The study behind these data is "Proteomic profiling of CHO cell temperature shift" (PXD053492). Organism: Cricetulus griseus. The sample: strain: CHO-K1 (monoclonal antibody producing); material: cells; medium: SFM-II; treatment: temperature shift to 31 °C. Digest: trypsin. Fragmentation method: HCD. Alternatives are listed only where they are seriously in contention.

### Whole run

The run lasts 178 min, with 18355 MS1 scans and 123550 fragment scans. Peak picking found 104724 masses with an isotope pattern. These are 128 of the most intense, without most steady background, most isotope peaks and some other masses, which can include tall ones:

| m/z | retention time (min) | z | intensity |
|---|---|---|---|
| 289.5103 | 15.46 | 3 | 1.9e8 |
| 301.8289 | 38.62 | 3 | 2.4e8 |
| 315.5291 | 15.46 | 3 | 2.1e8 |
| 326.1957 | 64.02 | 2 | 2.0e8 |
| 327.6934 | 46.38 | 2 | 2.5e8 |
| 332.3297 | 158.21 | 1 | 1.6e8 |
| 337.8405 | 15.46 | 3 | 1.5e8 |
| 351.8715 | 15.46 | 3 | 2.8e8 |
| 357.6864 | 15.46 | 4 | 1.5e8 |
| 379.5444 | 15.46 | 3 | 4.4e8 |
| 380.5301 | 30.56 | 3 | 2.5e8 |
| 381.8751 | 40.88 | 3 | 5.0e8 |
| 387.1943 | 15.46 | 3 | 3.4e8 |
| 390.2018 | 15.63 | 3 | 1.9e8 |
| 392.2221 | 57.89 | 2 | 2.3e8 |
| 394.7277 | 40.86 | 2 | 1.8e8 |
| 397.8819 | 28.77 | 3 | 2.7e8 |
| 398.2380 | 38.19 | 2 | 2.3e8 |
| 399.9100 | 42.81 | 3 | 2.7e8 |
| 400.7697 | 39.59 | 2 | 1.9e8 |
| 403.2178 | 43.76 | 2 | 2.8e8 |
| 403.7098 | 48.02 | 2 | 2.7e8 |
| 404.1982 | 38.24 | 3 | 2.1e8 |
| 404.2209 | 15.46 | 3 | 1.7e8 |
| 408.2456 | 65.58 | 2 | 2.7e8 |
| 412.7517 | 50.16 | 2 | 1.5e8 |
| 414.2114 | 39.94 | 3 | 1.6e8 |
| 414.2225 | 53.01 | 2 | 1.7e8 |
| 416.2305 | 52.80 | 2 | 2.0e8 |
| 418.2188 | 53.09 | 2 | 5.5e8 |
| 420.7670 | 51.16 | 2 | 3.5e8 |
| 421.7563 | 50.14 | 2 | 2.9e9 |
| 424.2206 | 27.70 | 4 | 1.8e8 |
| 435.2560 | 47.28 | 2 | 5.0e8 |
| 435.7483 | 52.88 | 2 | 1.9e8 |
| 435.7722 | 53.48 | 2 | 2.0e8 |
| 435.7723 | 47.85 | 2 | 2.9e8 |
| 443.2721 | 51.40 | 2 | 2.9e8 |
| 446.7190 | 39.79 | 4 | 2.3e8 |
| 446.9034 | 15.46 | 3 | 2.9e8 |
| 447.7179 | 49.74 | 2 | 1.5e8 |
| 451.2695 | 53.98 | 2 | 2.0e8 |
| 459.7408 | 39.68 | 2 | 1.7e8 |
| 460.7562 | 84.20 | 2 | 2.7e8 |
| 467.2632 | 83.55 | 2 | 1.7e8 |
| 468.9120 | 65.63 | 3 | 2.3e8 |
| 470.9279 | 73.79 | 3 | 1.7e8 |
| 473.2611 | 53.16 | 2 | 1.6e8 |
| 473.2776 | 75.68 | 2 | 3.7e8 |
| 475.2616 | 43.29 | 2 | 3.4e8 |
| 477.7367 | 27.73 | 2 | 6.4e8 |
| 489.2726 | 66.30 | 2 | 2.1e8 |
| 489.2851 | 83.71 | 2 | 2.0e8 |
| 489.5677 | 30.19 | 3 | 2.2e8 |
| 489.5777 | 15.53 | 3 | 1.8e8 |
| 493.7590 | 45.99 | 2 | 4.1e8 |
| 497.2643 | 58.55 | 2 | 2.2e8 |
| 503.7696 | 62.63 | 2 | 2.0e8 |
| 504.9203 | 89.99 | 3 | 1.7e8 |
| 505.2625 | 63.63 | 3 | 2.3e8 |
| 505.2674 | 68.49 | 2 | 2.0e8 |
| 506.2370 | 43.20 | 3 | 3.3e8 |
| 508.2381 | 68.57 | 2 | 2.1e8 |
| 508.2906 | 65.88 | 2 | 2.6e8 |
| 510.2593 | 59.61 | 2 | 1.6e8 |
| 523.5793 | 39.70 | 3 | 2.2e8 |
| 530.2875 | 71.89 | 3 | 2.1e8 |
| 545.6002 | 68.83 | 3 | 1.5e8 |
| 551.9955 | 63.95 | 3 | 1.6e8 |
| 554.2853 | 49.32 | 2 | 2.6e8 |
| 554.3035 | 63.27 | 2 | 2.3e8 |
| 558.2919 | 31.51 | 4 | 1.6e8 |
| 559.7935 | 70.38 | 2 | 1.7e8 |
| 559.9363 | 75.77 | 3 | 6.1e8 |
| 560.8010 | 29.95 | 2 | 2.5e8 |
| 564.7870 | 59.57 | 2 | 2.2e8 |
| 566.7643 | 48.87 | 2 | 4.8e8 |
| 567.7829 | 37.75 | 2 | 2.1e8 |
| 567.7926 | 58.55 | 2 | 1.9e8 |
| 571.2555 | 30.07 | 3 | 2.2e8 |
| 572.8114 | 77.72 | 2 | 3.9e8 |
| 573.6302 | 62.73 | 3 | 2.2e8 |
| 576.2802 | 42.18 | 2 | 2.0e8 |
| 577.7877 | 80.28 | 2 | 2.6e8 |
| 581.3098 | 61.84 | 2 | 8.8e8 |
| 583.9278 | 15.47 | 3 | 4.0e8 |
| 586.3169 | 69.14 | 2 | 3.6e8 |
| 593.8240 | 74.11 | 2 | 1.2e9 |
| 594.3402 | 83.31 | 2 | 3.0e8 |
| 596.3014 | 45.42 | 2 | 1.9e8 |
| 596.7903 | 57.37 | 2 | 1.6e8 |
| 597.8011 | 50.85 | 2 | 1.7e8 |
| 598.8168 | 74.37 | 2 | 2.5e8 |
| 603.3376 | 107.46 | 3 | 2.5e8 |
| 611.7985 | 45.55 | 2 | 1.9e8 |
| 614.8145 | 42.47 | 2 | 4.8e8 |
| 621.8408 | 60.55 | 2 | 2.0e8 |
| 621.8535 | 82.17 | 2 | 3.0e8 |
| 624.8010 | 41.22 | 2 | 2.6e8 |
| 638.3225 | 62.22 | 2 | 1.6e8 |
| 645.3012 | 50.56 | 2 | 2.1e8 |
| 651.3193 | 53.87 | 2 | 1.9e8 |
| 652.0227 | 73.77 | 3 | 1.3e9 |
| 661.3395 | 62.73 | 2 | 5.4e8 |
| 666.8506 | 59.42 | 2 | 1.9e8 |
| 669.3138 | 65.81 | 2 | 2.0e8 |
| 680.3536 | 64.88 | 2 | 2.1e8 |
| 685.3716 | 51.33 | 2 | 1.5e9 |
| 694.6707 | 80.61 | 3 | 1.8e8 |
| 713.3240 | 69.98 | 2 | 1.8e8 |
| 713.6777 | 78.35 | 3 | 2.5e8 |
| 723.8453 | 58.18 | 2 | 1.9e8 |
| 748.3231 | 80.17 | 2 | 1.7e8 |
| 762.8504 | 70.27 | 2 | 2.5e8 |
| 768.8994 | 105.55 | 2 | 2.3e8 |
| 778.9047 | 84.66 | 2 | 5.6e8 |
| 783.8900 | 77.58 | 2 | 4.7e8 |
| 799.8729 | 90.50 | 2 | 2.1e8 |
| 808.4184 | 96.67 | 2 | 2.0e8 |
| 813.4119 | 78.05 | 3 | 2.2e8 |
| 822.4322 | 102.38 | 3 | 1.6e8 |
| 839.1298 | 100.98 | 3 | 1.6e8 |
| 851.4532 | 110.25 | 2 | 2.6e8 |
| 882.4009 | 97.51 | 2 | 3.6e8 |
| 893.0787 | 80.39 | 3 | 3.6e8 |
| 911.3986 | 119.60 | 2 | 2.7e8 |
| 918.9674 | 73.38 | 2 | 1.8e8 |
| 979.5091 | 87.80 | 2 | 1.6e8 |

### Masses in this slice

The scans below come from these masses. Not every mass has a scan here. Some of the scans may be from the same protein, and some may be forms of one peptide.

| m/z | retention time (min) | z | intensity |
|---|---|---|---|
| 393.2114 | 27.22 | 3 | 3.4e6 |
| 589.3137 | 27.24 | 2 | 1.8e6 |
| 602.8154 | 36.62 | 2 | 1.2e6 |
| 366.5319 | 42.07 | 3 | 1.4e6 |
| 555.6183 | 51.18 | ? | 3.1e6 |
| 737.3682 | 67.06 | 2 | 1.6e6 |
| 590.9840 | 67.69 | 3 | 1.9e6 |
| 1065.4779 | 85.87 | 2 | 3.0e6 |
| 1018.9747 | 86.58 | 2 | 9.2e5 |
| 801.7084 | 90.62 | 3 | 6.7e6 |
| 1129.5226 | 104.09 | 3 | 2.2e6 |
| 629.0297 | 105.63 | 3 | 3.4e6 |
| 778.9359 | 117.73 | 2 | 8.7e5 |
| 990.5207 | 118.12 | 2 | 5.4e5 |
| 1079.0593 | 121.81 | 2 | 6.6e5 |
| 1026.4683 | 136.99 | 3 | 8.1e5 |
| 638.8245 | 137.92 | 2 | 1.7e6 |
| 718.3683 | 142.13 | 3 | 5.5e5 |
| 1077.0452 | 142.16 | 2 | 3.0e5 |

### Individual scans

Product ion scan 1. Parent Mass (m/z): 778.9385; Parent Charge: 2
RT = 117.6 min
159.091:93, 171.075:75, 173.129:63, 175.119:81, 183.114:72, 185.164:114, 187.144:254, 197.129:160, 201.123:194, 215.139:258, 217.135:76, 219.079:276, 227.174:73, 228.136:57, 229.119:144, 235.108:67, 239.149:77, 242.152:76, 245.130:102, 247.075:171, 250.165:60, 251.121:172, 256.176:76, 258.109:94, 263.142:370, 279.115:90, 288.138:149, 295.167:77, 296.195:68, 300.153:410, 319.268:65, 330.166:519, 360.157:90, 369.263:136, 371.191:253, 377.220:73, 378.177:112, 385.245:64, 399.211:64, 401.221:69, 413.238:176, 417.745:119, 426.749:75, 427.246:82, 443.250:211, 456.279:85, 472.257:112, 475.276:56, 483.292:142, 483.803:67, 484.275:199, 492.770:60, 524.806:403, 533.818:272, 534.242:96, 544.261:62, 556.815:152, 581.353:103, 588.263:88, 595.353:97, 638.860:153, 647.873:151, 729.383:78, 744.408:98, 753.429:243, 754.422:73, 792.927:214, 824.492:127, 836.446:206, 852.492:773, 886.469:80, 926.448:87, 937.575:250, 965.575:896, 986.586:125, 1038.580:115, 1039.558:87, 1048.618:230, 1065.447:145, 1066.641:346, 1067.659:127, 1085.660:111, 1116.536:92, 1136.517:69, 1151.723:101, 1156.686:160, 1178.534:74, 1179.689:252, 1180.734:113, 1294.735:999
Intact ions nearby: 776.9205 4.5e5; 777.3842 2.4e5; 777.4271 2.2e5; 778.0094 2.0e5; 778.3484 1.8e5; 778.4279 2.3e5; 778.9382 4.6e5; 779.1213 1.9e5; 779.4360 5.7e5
Peak annotations: 263.14: y2+ +ML, 256.18: b2+ +VR, 369.26: b3+ +I, 595.35: b5+ +PE, 753.43: b7+ +GT, 377.22: b7++, 852.49: b8+ +V, 426.75: b8++, 965.58: b9+ +L, 483.29: b9++, 1066.64: b10+ +T, 533.82: b10++, 1179.69: b11+ +L, 1294.74: b12+ +D, 647.87: b12++, 245.13: y2-H2O+, 360.16: y3-H2O+, 239.15: b2-NH3+, 417.75: b8-H2O++, 1048.62: b10-H2O+, 524.81: b10-H2O++, 581.35: b11-H2O++, 638.86: b12-H2O++, 173.13: int TV-CO, 183.11: int TV-H2O, 187.14: int LT-CO, 197.13: int LT-H2O, 201.12: int TV, 215.14: int LT, 219.08: int DM-CO, 229.12: int LD, 247.08: int DM, 330.17: int TLD, 443.25: int LTLD
Assignment: VRIPEGTVLTLDML (prob. 99%)

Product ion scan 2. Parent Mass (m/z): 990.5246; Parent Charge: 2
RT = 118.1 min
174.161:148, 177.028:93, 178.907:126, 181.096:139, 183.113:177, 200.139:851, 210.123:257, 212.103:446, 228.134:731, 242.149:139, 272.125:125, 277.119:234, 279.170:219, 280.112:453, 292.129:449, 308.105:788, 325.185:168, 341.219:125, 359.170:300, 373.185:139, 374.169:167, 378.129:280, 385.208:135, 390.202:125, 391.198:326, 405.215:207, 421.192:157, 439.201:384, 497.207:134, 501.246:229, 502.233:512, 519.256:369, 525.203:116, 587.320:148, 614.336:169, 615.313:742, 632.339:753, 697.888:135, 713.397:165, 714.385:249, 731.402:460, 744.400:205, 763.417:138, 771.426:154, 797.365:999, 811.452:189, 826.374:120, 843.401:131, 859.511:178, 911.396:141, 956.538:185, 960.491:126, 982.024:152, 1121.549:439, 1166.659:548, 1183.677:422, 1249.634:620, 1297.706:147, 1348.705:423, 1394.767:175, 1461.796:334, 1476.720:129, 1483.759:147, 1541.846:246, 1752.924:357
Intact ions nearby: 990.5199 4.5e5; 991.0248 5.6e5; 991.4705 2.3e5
Peak annotations: 279.17: y2+ +FL, 439.20: y3+ +C(cam), 797.37: y6+ +PNF, 911.40: y7+ +N, 1121.55: y9+ +PL, 1249.63: y10+ +K, 1348.71: y11+ +V, 1461.80: y12+ +I, 1752.92: y14+ +YQ, 228.13: b2+ +QV, 391.20: b3+ +Y, 519.26: b4+ +Q, 632.34: b5+ +I, 731.40: b6+ +V, 859.51: b7+ +K, 956.54: b8+ +P, 1183.68: b10+ +LN, 1394.77: b12+ +PN, 697.89: b12++, 1541.85: b13+ +F, 771.43: b13++, 421.19: y3-H2O+, 210.12: b2-H2O+, 373.19: b3-H2O+, 374.17: b3-NH3+, 501.25: b4-H2O+, 502.23: b4-NH3+, 614.34: b5-H2O+, 615.31: b5-NH3+, 713.40: b6-H2O+, 714.39: b6-NH3+, 1166.66: b10-NH3+, 200.14: a2+, 982.02: p-NH3++, 212.10: int NP, 242.15: int QI, 280.11: int FC(cam)-CO, 292.13: int YQ, 308.11: int FC(cam), 325.19: int PLN, 341.22: int QIV, 359.17: int PNF, 405.22: int YQI
Assignment: QVYQIVKPLNPNFC(cam)FL (prob. 99%)

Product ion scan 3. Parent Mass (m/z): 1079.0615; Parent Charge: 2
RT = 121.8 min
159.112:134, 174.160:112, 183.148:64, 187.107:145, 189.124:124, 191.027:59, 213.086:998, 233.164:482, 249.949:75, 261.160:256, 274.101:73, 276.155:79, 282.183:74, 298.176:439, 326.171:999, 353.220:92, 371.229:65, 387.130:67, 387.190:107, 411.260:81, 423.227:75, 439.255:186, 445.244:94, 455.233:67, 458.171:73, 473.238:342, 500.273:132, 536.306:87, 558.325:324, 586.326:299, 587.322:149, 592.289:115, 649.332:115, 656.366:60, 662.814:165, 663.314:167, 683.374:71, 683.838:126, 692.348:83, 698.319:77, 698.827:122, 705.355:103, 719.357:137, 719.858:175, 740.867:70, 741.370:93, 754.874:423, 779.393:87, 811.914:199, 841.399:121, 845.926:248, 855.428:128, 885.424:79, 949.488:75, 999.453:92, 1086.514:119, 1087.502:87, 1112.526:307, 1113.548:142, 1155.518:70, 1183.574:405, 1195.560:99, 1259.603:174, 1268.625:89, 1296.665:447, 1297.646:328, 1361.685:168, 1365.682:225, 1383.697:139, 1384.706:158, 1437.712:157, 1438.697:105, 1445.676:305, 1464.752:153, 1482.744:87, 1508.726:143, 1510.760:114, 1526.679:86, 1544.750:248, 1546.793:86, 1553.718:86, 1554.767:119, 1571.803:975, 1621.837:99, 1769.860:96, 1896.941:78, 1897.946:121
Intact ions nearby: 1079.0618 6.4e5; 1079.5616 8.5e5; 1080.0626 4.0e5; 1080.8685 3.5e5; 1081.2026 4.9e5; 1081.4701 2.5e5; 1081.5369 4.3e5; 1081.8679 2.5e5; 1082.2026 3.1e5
Peak annotations: 189.12: y2+ +VA, 276.16: y3+ +S, 1571.80: y16+, 261.16: b2+ +LF, 473.24: b4+ +PD, 586.33: b5+ +I, 683.37: b6+ +P, 1297.65: b12+, 649.33: b12++, 371.23: y4-H2O+, 455.23: b4-H2O+, 233.16: a2+, 445.24: a4+, 558.33: a5+, 326.17: int PDI, 439.26: int DIPI, 536.31: int PDIPI
Assignment: LFPDIPIGYSGHETGIAISVA (prob. 90%)

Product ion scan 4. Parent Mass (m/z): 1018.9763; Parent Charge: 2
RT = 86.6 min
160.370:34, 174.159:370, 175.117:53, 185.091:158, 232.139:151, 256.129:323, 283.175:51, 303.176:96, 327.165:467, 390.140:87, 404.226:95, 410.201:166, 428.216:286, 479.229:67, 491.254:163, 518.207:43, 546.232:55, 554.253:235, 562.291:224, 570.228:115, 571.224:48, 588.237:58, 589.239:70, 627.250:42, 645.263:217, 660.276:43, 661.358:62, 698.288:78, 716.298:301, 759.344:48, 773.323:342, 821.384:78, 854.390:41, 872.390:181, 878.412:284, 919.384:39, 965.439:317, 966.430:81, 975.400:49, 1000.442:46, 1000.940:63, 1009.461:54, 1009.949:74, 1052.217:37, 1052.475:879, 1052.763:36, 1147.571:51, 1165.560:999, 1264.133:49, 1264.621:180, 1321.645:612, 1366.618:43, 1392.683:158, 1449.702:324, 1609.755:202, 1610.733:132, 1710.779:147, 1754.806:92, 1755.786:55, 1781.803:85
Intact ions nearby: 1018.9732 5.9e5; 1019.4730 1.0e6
Peak annotations: 175.12: y1+ +R, 232.14: y2+ +G, 303.18: y3+ +A, 404.23: y4+ +T, 491.25: y5+ +S, 562.29: y6+ +A, 661.36: y7+ +V, 821.38: y8+ +C(cam), 878.41: y9+ +G, 965.44: y10+ +S, 1052.48: y11+ +S, 1165.56: y12+ +L, 1264.62: y13+ +V, 1321.65: y14+ +G, 1392.68: y15+ +A, 1449.70: y16+ +G, 1710.78: y18+ +TC(cam), 1781.80: y19+ +A, 185.09: b2+ +(ac)-AA, 256.13: b3+ +A, 327.17: b4+ +A, 428.22: b5+ +T, 588.24: b6+ +C(cam), 645.26: b7+ +G, 716.30: b8+ +A, 773.32: b9+ +G, 872.39: b10+ +V, 410.20: b5-H2O+, 570.23: b6-H2O+, 627.25: b7-H2O+, 698.29: b8-H2O+, 390.14: int ATC(cam)G
Assignment: (ac)-AAAATC(cam)GAGVLSSGC(cam)VASTAGR (prob. 99%)

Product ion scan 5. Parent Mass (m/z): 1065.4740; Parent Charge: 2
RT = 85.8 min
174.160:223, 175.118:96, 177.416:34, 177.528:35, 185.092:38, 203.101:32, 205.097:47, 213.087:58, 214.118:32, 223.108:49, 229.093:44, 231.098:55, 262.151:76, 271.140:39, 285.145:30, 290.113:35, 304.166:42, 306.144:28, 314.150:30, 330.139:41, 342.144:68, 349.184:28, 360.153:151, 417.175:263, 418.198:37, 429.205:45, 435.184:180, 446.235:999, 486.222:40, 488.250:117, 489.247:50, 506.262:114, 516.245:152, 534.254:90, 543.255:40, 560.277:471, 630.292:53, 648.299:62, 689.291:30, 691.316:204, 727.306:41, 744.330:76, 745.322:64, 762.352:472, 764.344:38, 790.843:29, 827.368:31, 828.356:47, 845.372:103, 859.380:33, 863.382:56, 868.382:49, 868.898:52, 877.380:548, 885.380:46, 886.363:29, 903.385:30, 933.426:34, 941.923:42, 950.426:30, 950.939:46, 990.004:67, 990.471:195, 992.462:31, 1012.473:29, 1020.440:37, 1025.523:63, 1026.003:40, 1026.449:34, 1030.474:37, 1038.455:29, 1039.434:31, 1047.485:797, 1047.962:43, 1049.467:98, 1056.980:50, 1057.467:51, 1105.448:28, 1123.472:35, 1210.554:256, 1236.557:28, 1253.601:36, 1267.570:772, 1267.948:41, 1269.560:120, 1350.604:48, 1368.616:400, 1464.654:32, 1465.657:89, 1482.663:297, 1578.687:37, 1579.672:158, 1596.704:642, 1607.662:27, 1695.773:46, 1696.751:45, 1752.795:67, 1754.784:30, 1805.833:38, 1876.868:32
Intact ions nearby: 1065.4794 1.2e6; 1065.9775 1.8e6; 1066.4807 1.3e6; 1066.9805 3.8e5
Peak annotations: 175.12: y1+ +R, 262.15: y2+ +S, 349.18: y3+ +S, 446.24: y4+ +P, 560.28: y5+ +N, 691.32: y6+ +M, 877.38: y8+ +DA, 990.47: y9+ +I, 1047.49: y10+ +G, 1210.55: y11+ +Y, 1267.57: y12+ +G, 1482.66: y14+ +NT, 1596.70: y15+ +N, 1695.77: y16+ +V, 1752.80: y17+ +G, 950.43: y18++ +F, 231.10: b2+ +ET, 435.18: b4+ +FG, 534.25: b5+ +V, 648.30: b6+ +N, 863.38: b8+ +NT, 1368.62: b13+, 429.21: y4-NH3+, 543.26: y5-NH3+, 859.38: y8-H2O+, 1030.47: y10-NH3+, 1464.65: y14-H2O+, 1578.69: y15-H2O+, 1579.67: y15-NH3+, 868.38: y17-NH3++, 941.92: y18-NH3++, 213.09: b2-H2O+, 360.15: b3-H2O+, 417.18: b4-H2O+, 516.25: b5-H2O+, 630.29: b6-H2O+, 744.33: b7-H2O+, 745.32: b7-NH3+, 845.37: b8-H2O+, 903.39: b9-NH3+, 1123.47: b11-NH3+, 1236.56: b12-NH3+, 1350.60: b13-H2O+, 203.10: a2+, 506.26: a5+, 1056.98: p-NH3++, 185.09: int PS, 205.10: int FG, 214.12: int VN, 229.09: int NN, 271.14: int GVN, 304.17: int FGV, 306.14: int TFG, 330.14: int NNT
Assignment: ETFGVNNTGYGIDAMNPSSR (prob. 99%)

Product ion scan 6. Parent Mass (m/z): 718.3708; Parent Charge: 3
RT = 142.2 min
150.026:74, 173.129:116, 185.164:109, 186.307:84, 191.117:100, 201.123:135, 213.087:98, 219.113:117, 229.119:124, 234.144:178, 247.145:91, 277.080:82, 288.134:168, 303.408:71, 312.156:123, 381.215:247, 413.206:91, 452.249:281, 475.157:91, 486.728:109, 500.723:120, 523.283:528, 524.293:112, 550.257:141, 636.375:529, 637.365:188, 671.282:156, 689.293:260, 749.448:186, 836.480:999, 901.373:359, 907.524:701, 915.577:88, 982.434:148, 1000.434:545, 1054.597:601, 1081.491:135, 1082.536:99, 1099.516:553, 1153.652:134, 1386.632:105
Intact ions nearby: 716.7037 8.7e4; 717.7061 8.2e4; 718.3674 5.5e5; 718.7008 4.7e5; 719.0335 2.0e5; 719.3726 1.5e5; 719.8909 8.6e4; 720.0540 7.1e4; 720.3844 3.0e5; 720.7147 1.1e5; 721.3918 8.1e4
Peak annotations: 234.14: y2+ +SK, 381.22: y3+ +F, 452.25: y4+ +A, 523.28: y5+ +A, 636.38: y6+ +L, 749.45: y7+ +I, 836.48: y8+ +S, 907.52: y9+ +A, 1054.60: y10+ +F, 1153.65: y11+ +V, 229.12: b2+ +ID, 689.29: b6+, 901.37: b8+ +PD, 1000.43: b9+ +V, 1099.52: b10+ +V, 671.28: b6-H2O+, 982.43: b9-H2O+, 1081.49: b10-H2O+, 1386.63: b13-H2O+, 201.12: a2+, 191.12: int FA-CO, 213.09: int PD, 219.11: int FA, 247.15: int VF, 312.16: int PDV, 413.21: int TPDV, 475.16: int DAC(cam)Q
Assignment: IDAC(cam)QTPDVVFASILAAFSK (prob. 99%)

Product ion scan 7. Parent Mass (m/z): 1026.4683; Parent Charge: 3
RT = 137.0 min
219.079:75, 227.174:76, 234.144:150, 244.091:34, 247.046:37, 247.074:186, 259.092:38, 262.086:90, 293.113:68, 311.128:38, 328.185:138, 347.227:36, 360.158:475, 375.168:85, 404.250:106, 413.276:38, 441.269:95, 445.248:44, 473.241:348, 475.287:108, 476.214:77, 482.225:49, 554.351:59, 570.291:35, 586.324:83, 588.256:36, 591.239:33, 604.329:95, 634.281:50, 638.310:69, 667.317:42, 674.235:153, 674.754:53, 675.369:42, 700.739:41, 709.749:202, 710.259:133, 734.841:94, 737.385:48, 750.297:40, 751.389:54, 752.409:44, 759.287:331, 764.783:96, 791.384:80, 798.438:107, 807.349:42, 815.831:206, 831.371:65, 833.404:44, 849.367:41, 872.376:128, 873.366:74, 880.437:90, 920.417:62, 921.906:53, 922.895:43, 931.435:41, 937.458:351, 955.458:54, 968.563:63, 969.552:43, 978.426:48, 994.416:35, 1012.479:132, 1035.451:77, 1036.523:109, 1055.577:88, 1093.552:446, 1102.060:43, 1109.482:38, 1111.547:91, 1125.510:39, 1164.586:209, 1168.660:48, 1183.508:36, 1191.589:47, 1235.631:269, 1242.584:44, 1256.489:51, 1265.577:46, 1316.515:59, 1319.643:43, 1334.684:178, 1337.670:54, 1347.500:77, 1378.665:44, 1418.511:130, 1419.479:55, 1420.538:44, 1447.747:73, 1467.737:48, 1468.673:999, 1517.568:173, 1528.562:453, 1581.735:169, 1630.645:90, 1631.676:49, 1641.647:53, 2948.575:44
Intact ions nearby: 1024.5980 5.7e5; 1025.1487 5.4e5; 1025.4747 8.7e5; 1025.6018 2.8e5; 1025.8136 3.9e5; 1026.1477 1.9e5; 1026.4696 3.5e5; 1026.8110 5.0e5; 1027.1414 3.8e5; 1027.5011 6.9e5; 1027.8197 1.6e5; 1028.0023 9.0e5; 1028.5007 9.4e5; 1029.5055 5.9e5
Peak annotations: 311.13: y2+ +EY, 1528.56: y13+, 1641.65: y14+ +I, 328.19: b3+ +IVD, 441.27: b4+ +I, 554.35: b5+ +L, 1337.67: b12+, 293.11: y2-H2O+, 1319.64: b12-H2O+, 413.28: a4+
Assignment: IVDILYATDEGFVIPDEGGPQEEQEEY + a sodium ion in place of a proton (+21.982 Da) (site open) (prob. 40%)

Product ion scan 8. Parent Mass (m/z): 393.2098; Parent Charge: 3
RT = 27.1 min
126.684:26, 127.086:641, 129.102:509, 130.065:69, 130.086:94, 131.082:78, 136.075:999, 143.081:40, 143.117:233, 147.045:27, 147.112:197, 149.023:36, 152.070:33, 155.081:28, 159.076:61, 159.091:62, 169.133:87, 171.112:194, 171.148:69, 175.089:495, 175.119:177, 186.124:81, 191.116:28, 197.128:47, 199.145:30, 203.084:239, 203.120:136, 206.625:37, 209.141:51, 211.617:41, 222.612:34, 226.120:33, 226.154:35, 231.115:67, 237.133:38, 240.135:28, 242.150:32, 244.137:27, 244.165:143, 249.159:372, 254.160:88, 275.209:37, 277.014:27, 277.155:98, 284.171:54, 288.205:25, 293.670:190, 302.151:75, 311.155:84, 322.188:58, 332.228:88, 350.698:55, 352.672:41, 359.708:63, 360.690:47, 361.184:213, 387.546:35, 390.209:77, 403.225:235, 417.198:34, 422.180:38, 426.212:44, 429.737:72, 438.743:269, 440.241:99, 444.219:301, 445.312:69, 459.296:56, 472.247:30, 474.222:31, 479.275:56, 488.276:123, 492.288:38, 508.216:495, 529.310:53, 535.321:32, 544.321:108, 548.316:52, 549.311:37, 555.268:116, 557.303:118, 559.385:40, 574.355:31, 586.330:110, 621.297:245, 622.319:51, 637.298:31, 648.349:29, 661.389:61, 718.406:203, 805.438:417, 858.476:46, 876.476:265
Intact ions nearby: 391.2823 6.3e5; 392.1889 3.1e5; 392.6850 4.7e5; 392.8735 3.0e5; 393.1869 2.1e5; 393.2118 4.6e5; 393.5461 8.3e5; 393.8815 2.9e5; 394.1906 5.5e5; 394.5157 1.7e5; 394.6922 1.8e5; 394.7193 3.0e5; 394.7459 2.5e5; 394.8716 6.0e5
Peak annotations: 147.11: y1+ +K, 275.21: y2+ +K, 332.23: y3+ +G, 445.31: y4+ +L, 574.36: y5+ +E, 661.39: y6+ +S, 718.41: y7+ +G, 359.71: y7++, 805.44: y8+ +S, 403.23: y8++, 876.48: y9+ +A, 438.74: y9++, 488.28: y10++ +V, 203.08: b2+ +AM, 302.15: b3+ +V, 129.10: y1-H2O+, 130.09: y1-NH3+, 322.19: y6-H2O++, 350.70: y7-H2O++, 429.74: y9-H2O++, 479.28: y10-H2O++, 175.09: a2+
Assignment: AMVASGSELGKK (prob. 99%)

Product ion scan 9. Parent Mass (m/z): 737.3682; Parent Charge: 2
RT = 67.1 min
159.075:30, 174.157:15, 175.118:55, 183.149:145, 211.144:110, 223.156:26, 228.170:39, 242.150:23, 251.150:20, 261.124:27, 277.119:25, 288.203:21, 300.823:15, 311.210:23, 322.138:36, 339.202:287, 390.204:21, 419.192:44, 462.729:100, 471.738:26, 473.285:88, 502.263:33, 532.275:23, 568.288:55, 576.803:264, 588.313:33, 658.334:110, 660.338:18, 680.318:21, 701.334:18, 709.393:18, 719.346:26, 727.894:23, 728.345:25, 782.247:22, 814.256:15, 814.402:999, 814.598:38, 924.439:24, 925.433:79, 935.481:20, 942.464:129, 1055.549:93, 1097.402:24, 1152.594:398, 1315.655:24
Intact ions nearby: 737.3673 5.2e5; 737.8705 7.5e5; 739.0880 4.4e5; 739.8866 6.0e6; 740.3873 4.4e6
Peak annotations: 175.12: y1+ +R, 288.20: y2+ +L, 473.29: y4+ +AN, 588.31: y5+ +D, 814.40: y7+ +PE, 942.46: y8+ +Q, 471.74: y8++, 1055.55: y9+ +L, 1152.59: y10+ +P, 576.80: y10++, 1315.66: y11+ +Y, 658.33: y11++, 159.08: b2+ +SA, 322.14: b3+ +Y, 419.19: b4+ +P, 532.28: b5+ +L, 660.34: b6+ +Q, 924.44: y8-H2O+, 925.43: y8-NH3+, 462.73: y8-H2O++, 568.29: y10-NH3++, 183.15: int PL-CO, 211.14: int PL, 242.15: int LQ, 261.12: int YP, 339.20: int PLQ, 502.26: int YPLQ
Assignment: SAYPLQPEDANLR (prob. 99%)

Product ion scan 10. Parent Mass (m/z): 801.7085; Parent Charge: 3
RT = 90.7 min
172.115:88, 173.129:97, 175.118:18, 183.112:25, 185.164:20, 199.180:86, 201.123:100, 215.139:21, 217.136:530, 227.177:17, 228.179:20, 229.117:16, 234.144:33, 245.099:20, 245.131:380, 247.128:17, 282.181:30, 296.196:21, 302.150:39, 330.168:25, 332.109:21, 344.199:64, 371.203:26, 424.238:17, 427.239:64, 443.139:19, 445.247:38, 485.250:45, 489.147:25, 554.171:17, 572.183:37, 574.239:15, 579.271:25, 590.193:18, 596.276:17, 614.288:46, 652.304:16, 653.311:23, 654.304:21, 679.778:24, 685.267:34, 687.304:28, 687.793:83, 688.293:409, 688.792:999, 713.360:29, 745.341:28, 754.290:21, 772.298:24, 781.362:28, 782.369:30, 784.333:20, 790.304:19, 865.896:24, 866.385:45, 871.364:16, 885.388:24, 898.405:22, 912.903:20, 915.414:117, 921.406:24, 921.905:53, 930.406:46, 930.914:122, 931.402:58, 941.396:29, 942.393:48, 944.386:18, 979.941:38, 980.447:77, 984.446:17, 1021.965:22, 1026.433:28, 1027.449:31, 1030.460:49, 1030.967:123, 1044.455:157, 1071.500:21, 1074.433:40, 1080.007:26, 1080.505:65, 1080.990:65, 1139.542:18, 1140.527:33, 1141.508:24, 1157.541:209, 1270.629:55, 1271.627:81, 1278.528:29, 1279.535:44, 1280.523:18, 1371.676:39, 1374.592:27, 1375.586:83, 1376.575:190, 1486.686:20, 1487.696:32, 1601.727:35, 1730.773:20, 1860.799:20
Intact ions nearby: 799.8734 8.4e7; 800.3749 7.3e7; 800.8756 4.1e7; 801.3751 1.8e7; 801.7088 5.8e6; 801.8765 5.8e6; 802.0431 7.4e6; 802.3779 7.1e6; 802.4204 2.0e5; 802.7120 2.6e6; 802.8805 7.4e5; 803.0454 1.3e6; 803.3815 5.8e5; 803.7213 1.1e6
Peak annotations: 234.14: y2+ +SK, 371.20: y3+ +H, 485.25: y4+ +N, 614.29: y5+ +E, 713.36: y6+ +V, 915.41: y8+ +DS, 1044.46: y9+ +E, 1157.54: y10+ +L, 579.27: y10++, 1270.63: y11+ +I, 1371.68: y12+ +T, 1486.69: y13+ +D, 1601.73: y14+ +D, 1730.77: y15+ +E, 865.90: y15++, 930.41: y16++ +E, 979.94: y17++ +V, 1030.46: y18++ +T, 1080.01: y19++ +V, 245.13: b2+ +ML, 344.20: b3+ +V, 445.25: b4+ +T, 596.28: y5-H2O+, 782.37: y7-H2O+, 1026.43: y9-H2O+, 1139.54: y10-H2O+, 1140.53: y10-NH3+, 921.41: y16-H2O++, 921.91: y16-NH3++, 1021.97: y18-NH3++, 1071.50: y19-NH3++, 427.24: b4-H2O+, 217.14: a2+, 330.17: int TVE, 332.11: int DDT, 489.15: int EEDD, 980.45: y17++ isotope, 1080.51: y19++ isotope, 1271.63: y11+ isotope, 1487.70: y13+ isotope
Assignment: MLVTVEEDDTILEDSVENHSK (prob. 99%)

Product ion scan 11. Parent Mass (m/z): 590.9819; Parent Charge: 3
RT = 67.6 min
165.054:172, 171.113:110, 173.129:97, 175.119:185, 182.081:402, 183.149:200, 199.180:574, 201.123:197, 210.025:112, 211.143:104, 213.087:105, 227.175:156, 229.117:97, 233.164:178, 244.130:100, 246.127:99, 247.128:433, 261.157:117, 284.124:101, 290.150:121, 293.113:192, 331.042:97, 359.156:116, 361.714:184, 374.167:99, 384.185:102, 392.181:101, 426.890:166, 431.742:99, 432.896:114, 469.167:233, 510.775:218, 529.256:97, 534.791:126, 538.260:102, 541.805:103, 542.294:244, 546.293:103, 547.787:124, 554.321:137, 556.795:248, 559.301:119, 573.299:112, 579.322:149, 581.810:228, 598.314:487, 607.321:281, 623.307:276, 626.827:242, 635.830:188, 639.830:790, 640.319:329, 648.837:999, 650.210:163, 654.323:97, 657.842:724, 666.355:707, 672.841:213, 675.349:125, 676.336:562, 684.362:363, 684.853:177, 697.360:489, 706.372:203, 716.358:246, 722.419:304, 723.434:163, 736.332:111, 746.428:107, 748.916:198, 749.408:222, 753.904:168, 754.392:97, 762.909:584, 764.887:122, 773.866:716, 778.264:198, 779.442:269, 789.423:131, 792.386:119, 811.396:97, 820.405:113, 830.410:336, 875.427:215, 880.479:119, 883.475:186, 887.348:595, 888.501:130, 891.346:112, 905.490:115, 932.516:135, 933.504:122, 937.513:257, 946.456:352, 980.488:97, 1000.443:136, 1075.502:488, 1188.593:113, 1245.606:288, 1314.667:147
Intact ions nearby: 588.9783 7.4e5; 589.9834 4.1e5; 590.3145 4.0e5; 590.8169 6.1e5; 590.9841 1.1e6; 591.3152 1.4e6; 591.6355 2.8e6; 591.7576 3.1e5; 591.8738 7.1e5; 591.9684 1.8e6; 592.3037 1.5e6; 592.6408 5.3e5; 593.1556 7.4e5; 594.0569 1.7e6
Peak annotations: 247.13: y2+ +VE, 1188.59: y10+, 746.43: b6+, 883.48: b7+ +H, 556.80: b9++ +TQ, 607.32: b10++ +T, 1314.67: b11+ +T, 657.84: b11++, 706.37: b12++ +P, 762.91: b13++ +L, 229.12: y2-H2O+, 547.79: b9-H2O++, 598.31: b10-H2O++, 648.84: b11-H2O++, 697.36: b12-H2O++, 753.90: b13-H2O++, 754.39: b13-NH3++
Assignment: IRLEAYHTQTTPLVE (prob. 99%)

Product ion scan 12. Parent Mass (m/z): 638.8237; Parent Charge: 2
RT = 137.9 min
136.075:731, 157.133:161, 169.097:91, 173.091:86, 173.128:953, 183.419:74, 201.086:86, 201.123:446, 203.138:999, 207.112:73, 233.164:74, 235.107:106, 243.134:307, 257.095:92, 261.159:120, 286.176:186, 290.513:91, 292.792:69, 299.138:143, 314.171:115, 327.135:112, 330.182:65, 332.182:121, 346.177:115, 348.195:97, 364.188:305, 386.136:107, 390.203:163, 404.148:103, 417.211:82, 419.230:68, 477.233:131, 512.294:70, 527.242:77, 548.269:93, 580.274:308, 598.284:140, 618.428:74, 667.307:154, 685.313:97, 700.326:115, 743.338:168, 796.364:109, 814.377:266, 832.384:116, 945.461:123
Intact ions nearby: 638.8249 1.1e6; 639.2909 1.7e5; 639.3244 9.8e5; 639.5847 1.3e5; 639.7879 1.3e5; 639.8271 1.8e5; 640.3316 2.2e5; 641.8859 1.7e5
Peak annotations: 203.14: y2+ +AL, 332.18: y3+ +E, 201.12: b2+ +SL, 364.19: b3+ +Y, 527.24: b4+ +Y, 598.28: b5+ +A, 685.31: b6+ +S, 832.38: b7+ +F, 945.46: b8+ +L, 314.17: y3-H2O+, 346.18: b3-H2O+, 580.27: b5-H2O+, 667.31: b6-H2O+, 814.38: b7-H2O+, 173.13: a2+, 173.09: int EA-CO, 201.09: int EA, 207.11: int YA-CO, 233.16: int FL-CO, 235.11: int YA, 243.13: int LE, 261.16: int FL, 299.14: int YY-CO, 327.14: int YY, 390.20: int FLE, 419.23: int ASFL, 477.23: int SFLE, 136.08: Y immonium
Assignment: SLYYASFLEAL (prob. 99%)

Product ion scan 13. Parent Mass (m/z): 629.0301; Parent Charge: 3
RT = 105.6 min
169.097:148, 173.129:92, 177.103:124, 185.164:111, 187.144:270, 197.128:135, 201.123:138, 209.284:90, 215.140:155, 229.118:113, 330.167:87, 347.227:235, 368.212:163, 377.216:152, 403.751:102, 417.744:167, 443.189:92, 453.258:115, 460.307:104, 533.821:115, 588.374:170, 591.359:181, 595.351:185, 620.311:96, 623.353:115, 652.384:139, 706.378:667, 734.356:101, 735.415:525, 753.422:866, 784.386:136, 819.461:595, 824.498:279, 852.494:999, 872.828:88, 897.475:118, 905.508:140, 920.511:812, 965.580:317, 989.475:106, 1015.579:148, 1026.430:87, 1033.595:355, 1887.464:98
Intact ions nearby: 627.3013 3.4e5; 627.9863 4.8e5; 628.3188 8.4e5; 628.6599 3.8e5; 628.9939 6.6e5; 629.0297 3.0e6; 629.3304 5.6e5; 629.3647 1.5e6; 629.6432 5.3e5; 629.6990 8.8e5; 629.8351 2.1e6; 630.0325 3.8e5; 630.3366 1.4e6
Against scan 1, this peptide measures about 328.21 Da heavier. The peaks in common include that scan's b5+, b7+, b7++, b8+, b9+ and b10++. Shifted by that mass: scan 1's y2+ to 591.36 (y5+ here).
Peak annotations: 347.23: y3+ +TVK, 460.31: y4+ +L, 591.36: y5+ +M, 706.38: y6+ +D, 819.46: y7+ +L, 920.51: y8+ +T, 1033.60: y9+ +L, 595.35: b5+, 652.38: b6+ +G, 753.42: b7+ +T, 377.22: b7++, 852.49: b8+ +V, 965.58: b9+ +L, 533.82: b10++ +T, 1015.58: y9-H2O+, 735.42: b7-H2O+, 368.21: b7-H2O++, 417.74: b8-H2O++, 824.50: a8+, 623.35: p-NH3+++, 173.13: int TV-CO, 187.14: int LT-CO, 197.13: int LT-H2O, 201.12: int TV, 215.14: int LT, 229.12: int LD, 330.17: int TLD
Assignment: VRIPEGTVLTLDMLTVK (prob. 99%)

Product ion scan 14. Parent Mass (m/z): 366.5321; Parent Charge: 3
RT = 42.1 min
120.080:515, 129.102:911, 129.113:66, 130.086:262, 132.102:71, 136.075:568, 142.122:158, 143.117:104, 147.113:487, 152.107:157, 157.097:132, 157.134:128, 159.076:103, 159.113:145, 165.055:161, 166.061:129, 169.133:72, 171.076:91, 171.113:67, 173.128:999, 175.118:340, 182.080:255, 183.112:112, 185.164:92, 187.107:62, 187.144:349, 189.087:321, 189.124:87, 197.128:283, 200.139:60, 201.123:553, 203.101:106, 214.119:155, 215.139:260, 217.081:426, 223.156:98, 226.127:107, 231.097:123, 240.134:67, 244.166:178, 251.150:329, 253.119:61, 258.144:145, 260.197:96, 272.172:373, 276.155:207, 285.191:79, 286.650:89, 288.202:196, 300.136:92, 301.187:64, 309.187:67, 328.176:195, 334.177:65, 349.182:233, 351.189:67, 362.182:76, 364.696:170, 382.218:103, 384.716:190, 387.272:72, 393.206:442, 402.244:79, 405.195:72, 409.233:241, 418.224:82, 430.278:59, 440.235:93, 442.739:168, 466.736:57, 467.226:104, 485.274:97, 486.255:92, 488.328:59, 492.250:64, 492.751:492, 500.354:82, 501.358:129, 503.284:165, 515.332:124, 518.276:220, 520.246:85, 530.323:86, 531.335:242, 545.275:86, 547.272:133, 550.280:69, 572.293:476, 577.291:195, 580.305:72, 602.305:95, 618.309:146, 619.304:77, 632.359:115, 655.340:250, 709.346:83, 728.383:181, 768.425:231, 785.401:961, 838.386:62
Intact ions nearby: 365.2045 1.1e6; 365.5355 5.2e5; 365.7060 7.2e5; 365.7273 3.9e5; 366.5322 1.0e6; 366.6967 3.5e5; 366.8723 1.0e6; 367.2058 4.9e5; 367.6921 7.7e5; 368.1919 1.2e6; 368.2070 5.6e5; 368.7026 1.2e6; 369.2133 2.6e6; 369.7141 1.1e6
Peak annotations: 147.11: y1+ +K, 276.16: y2+ +E, 405.20: y3+ +E, 203.10: y3++, 518.28: y4+ +L, 655.34: y5+ +H, 328.18: y5++, 768.43: y6+ +L, 384.72: y6++, 492.75: y8++ +SE, 201.12: b2+ +LS, 580.31: b5+ +ELH, 129.10: y1-H2O+, 130.09: y1-NH3+, 258.14: y2-H2O+, 440.24: y7-H2O++, 183.11: b2-H2O+, 173.13: a2+, 467.23: int SELH
Assignment: LSELHLEEK (prob. 99%)

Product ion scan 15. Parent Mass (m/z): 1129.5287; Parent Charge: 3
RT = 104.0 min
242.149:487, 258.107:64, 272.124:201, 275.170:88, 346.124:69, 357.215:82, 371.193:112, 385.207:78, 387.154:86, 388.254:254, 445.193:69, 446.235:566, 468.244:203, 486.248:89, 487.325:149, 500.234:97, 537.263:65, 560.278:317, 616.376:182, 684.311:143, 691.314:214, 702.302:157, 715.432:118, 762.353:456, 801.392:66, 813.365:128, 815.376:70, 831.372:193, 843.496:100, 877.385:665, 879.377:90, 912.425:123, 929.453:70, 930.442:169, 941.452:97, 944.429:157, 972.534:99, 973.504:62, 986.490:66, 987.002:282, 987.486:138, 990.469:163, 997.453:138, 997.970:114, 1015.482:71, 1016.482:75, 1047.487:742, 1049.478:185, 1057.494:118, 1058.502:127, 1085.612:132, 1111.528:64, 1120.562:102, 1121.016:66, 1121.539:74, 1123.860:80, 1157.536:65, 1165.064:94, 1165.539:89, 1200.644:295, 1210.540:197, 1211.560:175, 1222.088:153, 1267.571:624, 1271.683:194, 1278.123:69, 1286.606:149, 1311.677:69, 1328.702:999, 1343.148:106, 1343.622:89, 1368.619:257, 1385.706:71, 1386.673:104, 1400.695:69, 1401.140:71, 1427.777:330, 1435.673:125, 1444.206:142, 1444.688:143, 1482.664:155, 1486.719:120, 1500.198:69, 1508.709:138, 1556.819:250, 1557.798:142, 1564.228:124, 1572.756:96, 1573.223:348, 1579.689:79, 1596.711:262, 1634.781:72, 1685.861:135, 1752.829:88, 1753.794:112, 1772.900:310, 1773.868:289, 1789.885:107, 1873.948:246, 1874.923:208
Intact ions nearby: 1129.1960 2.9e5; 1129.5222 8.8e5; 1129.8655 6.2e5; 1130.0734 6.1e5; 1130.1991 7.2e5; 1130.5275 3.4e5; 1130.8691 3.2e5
Compared with scan 5, the neutral mass is about 1256.63 Da heavier. The peaks in common include that scan's y5+, y6+, y8+, y9+, y10+, y11+, y12+ and y14+.
Peak annotations: 446.24: y4+, 560.28: y5+ +N, 691.31: y6+ +M, 762.35: y7+ +A, 877.39: y8+ +D, 990.47: y9+ +I, 1047.49: y10+ +G, 1210.54: y11+ +Y, 1267.57: y12+ +G, 1368.62: y13+ +T, 1482.66: y14+ +N, 1753.79: y17+ +GVN(deam), 1165.54: y22++, 1222.09: y23++ +L, 1286.61: y24++ +E, 1343.15: y25++ +L, 1508.71: y28++ +ESD, 1573.22: y29++ +E, 242.15: b2+ +LQ, 371.19: b3+ +E, 500.23: b4+ +E, 702.30: b6+ +SD, 815.38: b7+ +L, 944.43: b8+ +E, 1057.49: b9+ +L, 1486.72: b13+, 1789.89: b16+ +FGV, 272.12: y5-NH3++, 1579.69: y15-H2O+, 1121.02: y21-H2O++, 1435.67: y27-NH3++, 1500.20: y28-NH3++, 1564.23: y29-H2O++, 1111.53: b10-NH3+, 1123.86: p-NH3+++, 258.11: int QE, 346.12: int EES, 387.15: int QEE, 445.19: int ESDL, 1058.50: b9+ isotope
Assignment: LQEESDLELAKETFGVN(deam)NTGYGIDAMNPSSR (prob. 60%)

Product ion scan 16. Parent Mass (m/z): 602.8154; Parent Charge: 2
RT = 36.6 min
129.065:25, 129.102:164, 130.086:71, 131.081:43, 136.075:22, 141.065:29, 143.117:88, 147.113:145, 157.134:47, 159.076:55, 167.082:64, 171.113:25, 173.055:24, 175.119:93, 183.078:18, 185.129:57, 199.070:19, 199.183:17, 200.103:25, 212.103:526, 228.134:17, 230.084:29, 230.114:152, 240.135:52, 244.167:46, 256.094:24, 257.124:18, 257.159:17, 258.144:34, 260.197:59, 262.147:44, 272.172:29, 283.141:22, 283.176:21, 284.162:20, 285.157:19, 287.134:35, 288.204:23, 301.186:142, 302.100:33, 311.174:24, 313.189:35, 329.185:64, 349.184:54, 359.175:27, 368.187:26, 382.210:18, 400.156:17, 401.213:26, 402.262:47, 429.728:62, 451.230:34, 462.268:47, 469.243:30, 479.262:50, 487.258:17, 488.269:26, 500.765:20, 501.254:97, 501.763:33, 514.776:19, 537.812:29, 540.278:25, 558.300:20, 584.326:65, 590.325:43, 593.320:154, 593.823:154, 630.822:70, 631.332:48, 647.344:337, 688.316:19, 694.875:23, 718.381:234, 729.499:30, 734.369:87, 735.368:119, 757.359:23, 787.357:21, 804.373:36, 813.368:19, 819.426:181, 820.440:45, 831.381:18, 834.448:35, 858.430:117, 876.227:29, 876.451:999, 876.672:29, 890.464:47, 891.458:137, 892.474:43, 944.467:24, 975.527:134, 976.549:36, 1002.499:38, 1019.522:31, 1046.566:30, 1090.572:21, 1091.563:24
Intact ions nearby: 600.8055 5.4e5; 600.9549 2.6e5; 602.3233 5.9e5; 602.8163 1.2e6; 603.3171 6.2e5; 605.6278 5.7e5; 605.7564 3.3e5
Peak annotations: 175.12: y1+ +R, 262.15: y2+ +S, 349.18: y3+ +S, 462.27: y4+ +L, 590.33: y5+ +Q, 647.34: y6+ +G, 718.38: y7+ +A, 819.43: y8+ +T, 876.45: y9+ +G, 975.53: y10+ +V, 488.27: y10++, 1046.57: y11+ +A, 159.08: b2+ +AS, 230.11: b3+ +A, 329.19: b4+ +V, 487.26: b6+ +GT, 401.21: y8-H2O++, 858.43: y9-H2O+, 429.73: y9-H2O++, 479.26: y10-H2O++, 514.78: y11-H2O++, 558.30: y12-H2O++, 141.07: b2-H2O+, 212.10: b3-H2O+, 311.17: b4-H2O+, 368.19: b5-H2O+, 469.24: b6-H2O+, 540.28: b7-H2O+, 131.08: a2+, 301.19: a4+, 593.82: p-H2O++, 129.07: int AG, 143.12: int AV-CO, 171.11: int AV, 228.13: int AVG, 240.14: int SAV-H2O, 257.12: int AGQ, 258.14: int SAV, 287.13: int GTAG
Assignment: ASAVGTAGQLSSR (prob. 99%)

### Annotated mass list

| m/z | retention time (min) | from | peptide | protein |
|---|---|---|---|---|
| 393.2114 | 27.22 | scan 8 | AMVASGSELGKK | Ak2 |
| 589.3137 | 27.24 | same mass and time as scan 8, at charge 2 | AMVASGSELGKK | Ak2 |
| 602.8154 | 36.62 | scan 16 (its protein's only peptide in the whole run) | ASAVGTAGQLSSR | Brat1 (rests on one peptide) |
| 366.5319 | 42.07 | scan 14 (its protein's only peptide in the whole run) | LSELHLEEK | Dph6 (rests on one peptide) |
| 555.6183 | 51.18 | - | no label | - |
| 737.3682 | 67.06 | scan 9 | SAYPLQPEDANLR | Nans |
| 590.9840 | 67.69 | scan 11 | IRLEAYHTQTTPLVE | Ak2 |
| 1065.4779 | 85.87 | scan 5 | ETFGVNNTGYGIDAMNPSSR | Eif3j |
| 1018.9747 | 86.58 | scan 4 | (ac)-AAAATC(cam)GAGVLSSGC(cam)VASTAGR | Elp4 |
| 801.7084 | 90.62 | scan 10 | MLVTVEEDDTILEDSVENHSK | Nans |
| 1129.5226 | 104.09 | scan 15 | LQEESDLELAKETFGVN(deam)NTGYGIDAMNPSSR (uncertain) | Eif3j, if the peptide is right |
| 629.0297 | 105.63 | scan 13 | VRIPEGTVLTLDMLTVK | Nans |
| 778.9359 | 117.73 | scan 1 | VRIPEGTVLTLDML | Nans |
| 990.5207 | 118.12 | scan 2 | QVYQIVKPLNPNFC(cam)FL | Nans |
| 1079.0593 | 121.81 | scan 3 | LFPDIPIGYSGHETGIAISVA | Nans |
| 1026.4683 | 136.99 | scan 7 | IVDILYATDEGFVIPDEGGPQEEQEEY, carrying a sodium ion in place of a proton (+21.982 Da) at an undetermined site (only a guess) | Mapre1, if the peptide is right |
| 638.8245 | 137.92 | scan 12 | SLYYASFLEAL | Eif3j |
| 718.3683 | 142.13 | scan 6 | IDAC(cam)QTPDVVFASILAAFSK | Ak2 |
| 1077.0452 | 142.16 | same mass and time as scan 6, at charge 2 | IDAC(cam)QTPDVVFASILAAFSK | Ak2 |

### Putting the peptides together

- Scans 1, 2, 3, 9, 10 and 13: 6 peptides of N-acetylneuraminate-9-phosphate synthase (Nans, A0A8C2N8U5). These scans cover residues 167-182, 186-198, 206-226, 299-315 and 335-355 of its 359 residues.
- Scans 5 and 12: 2 peptides of Eukaryotic translation initiation factor 3 subunit J (Eif3j, A0A8C2LMG5). These scans cover residues 137-156 and 176-186 of its 261 residues. Scan 15 may belong here too.
- Scans 6, 8 and 11: 3 peptides of Adenylate kinase 2, mitochondrial (Ak2, A0A9J7FF76). These scans cover residues 52-63, 185-199 and 210-229 of its 239 residues.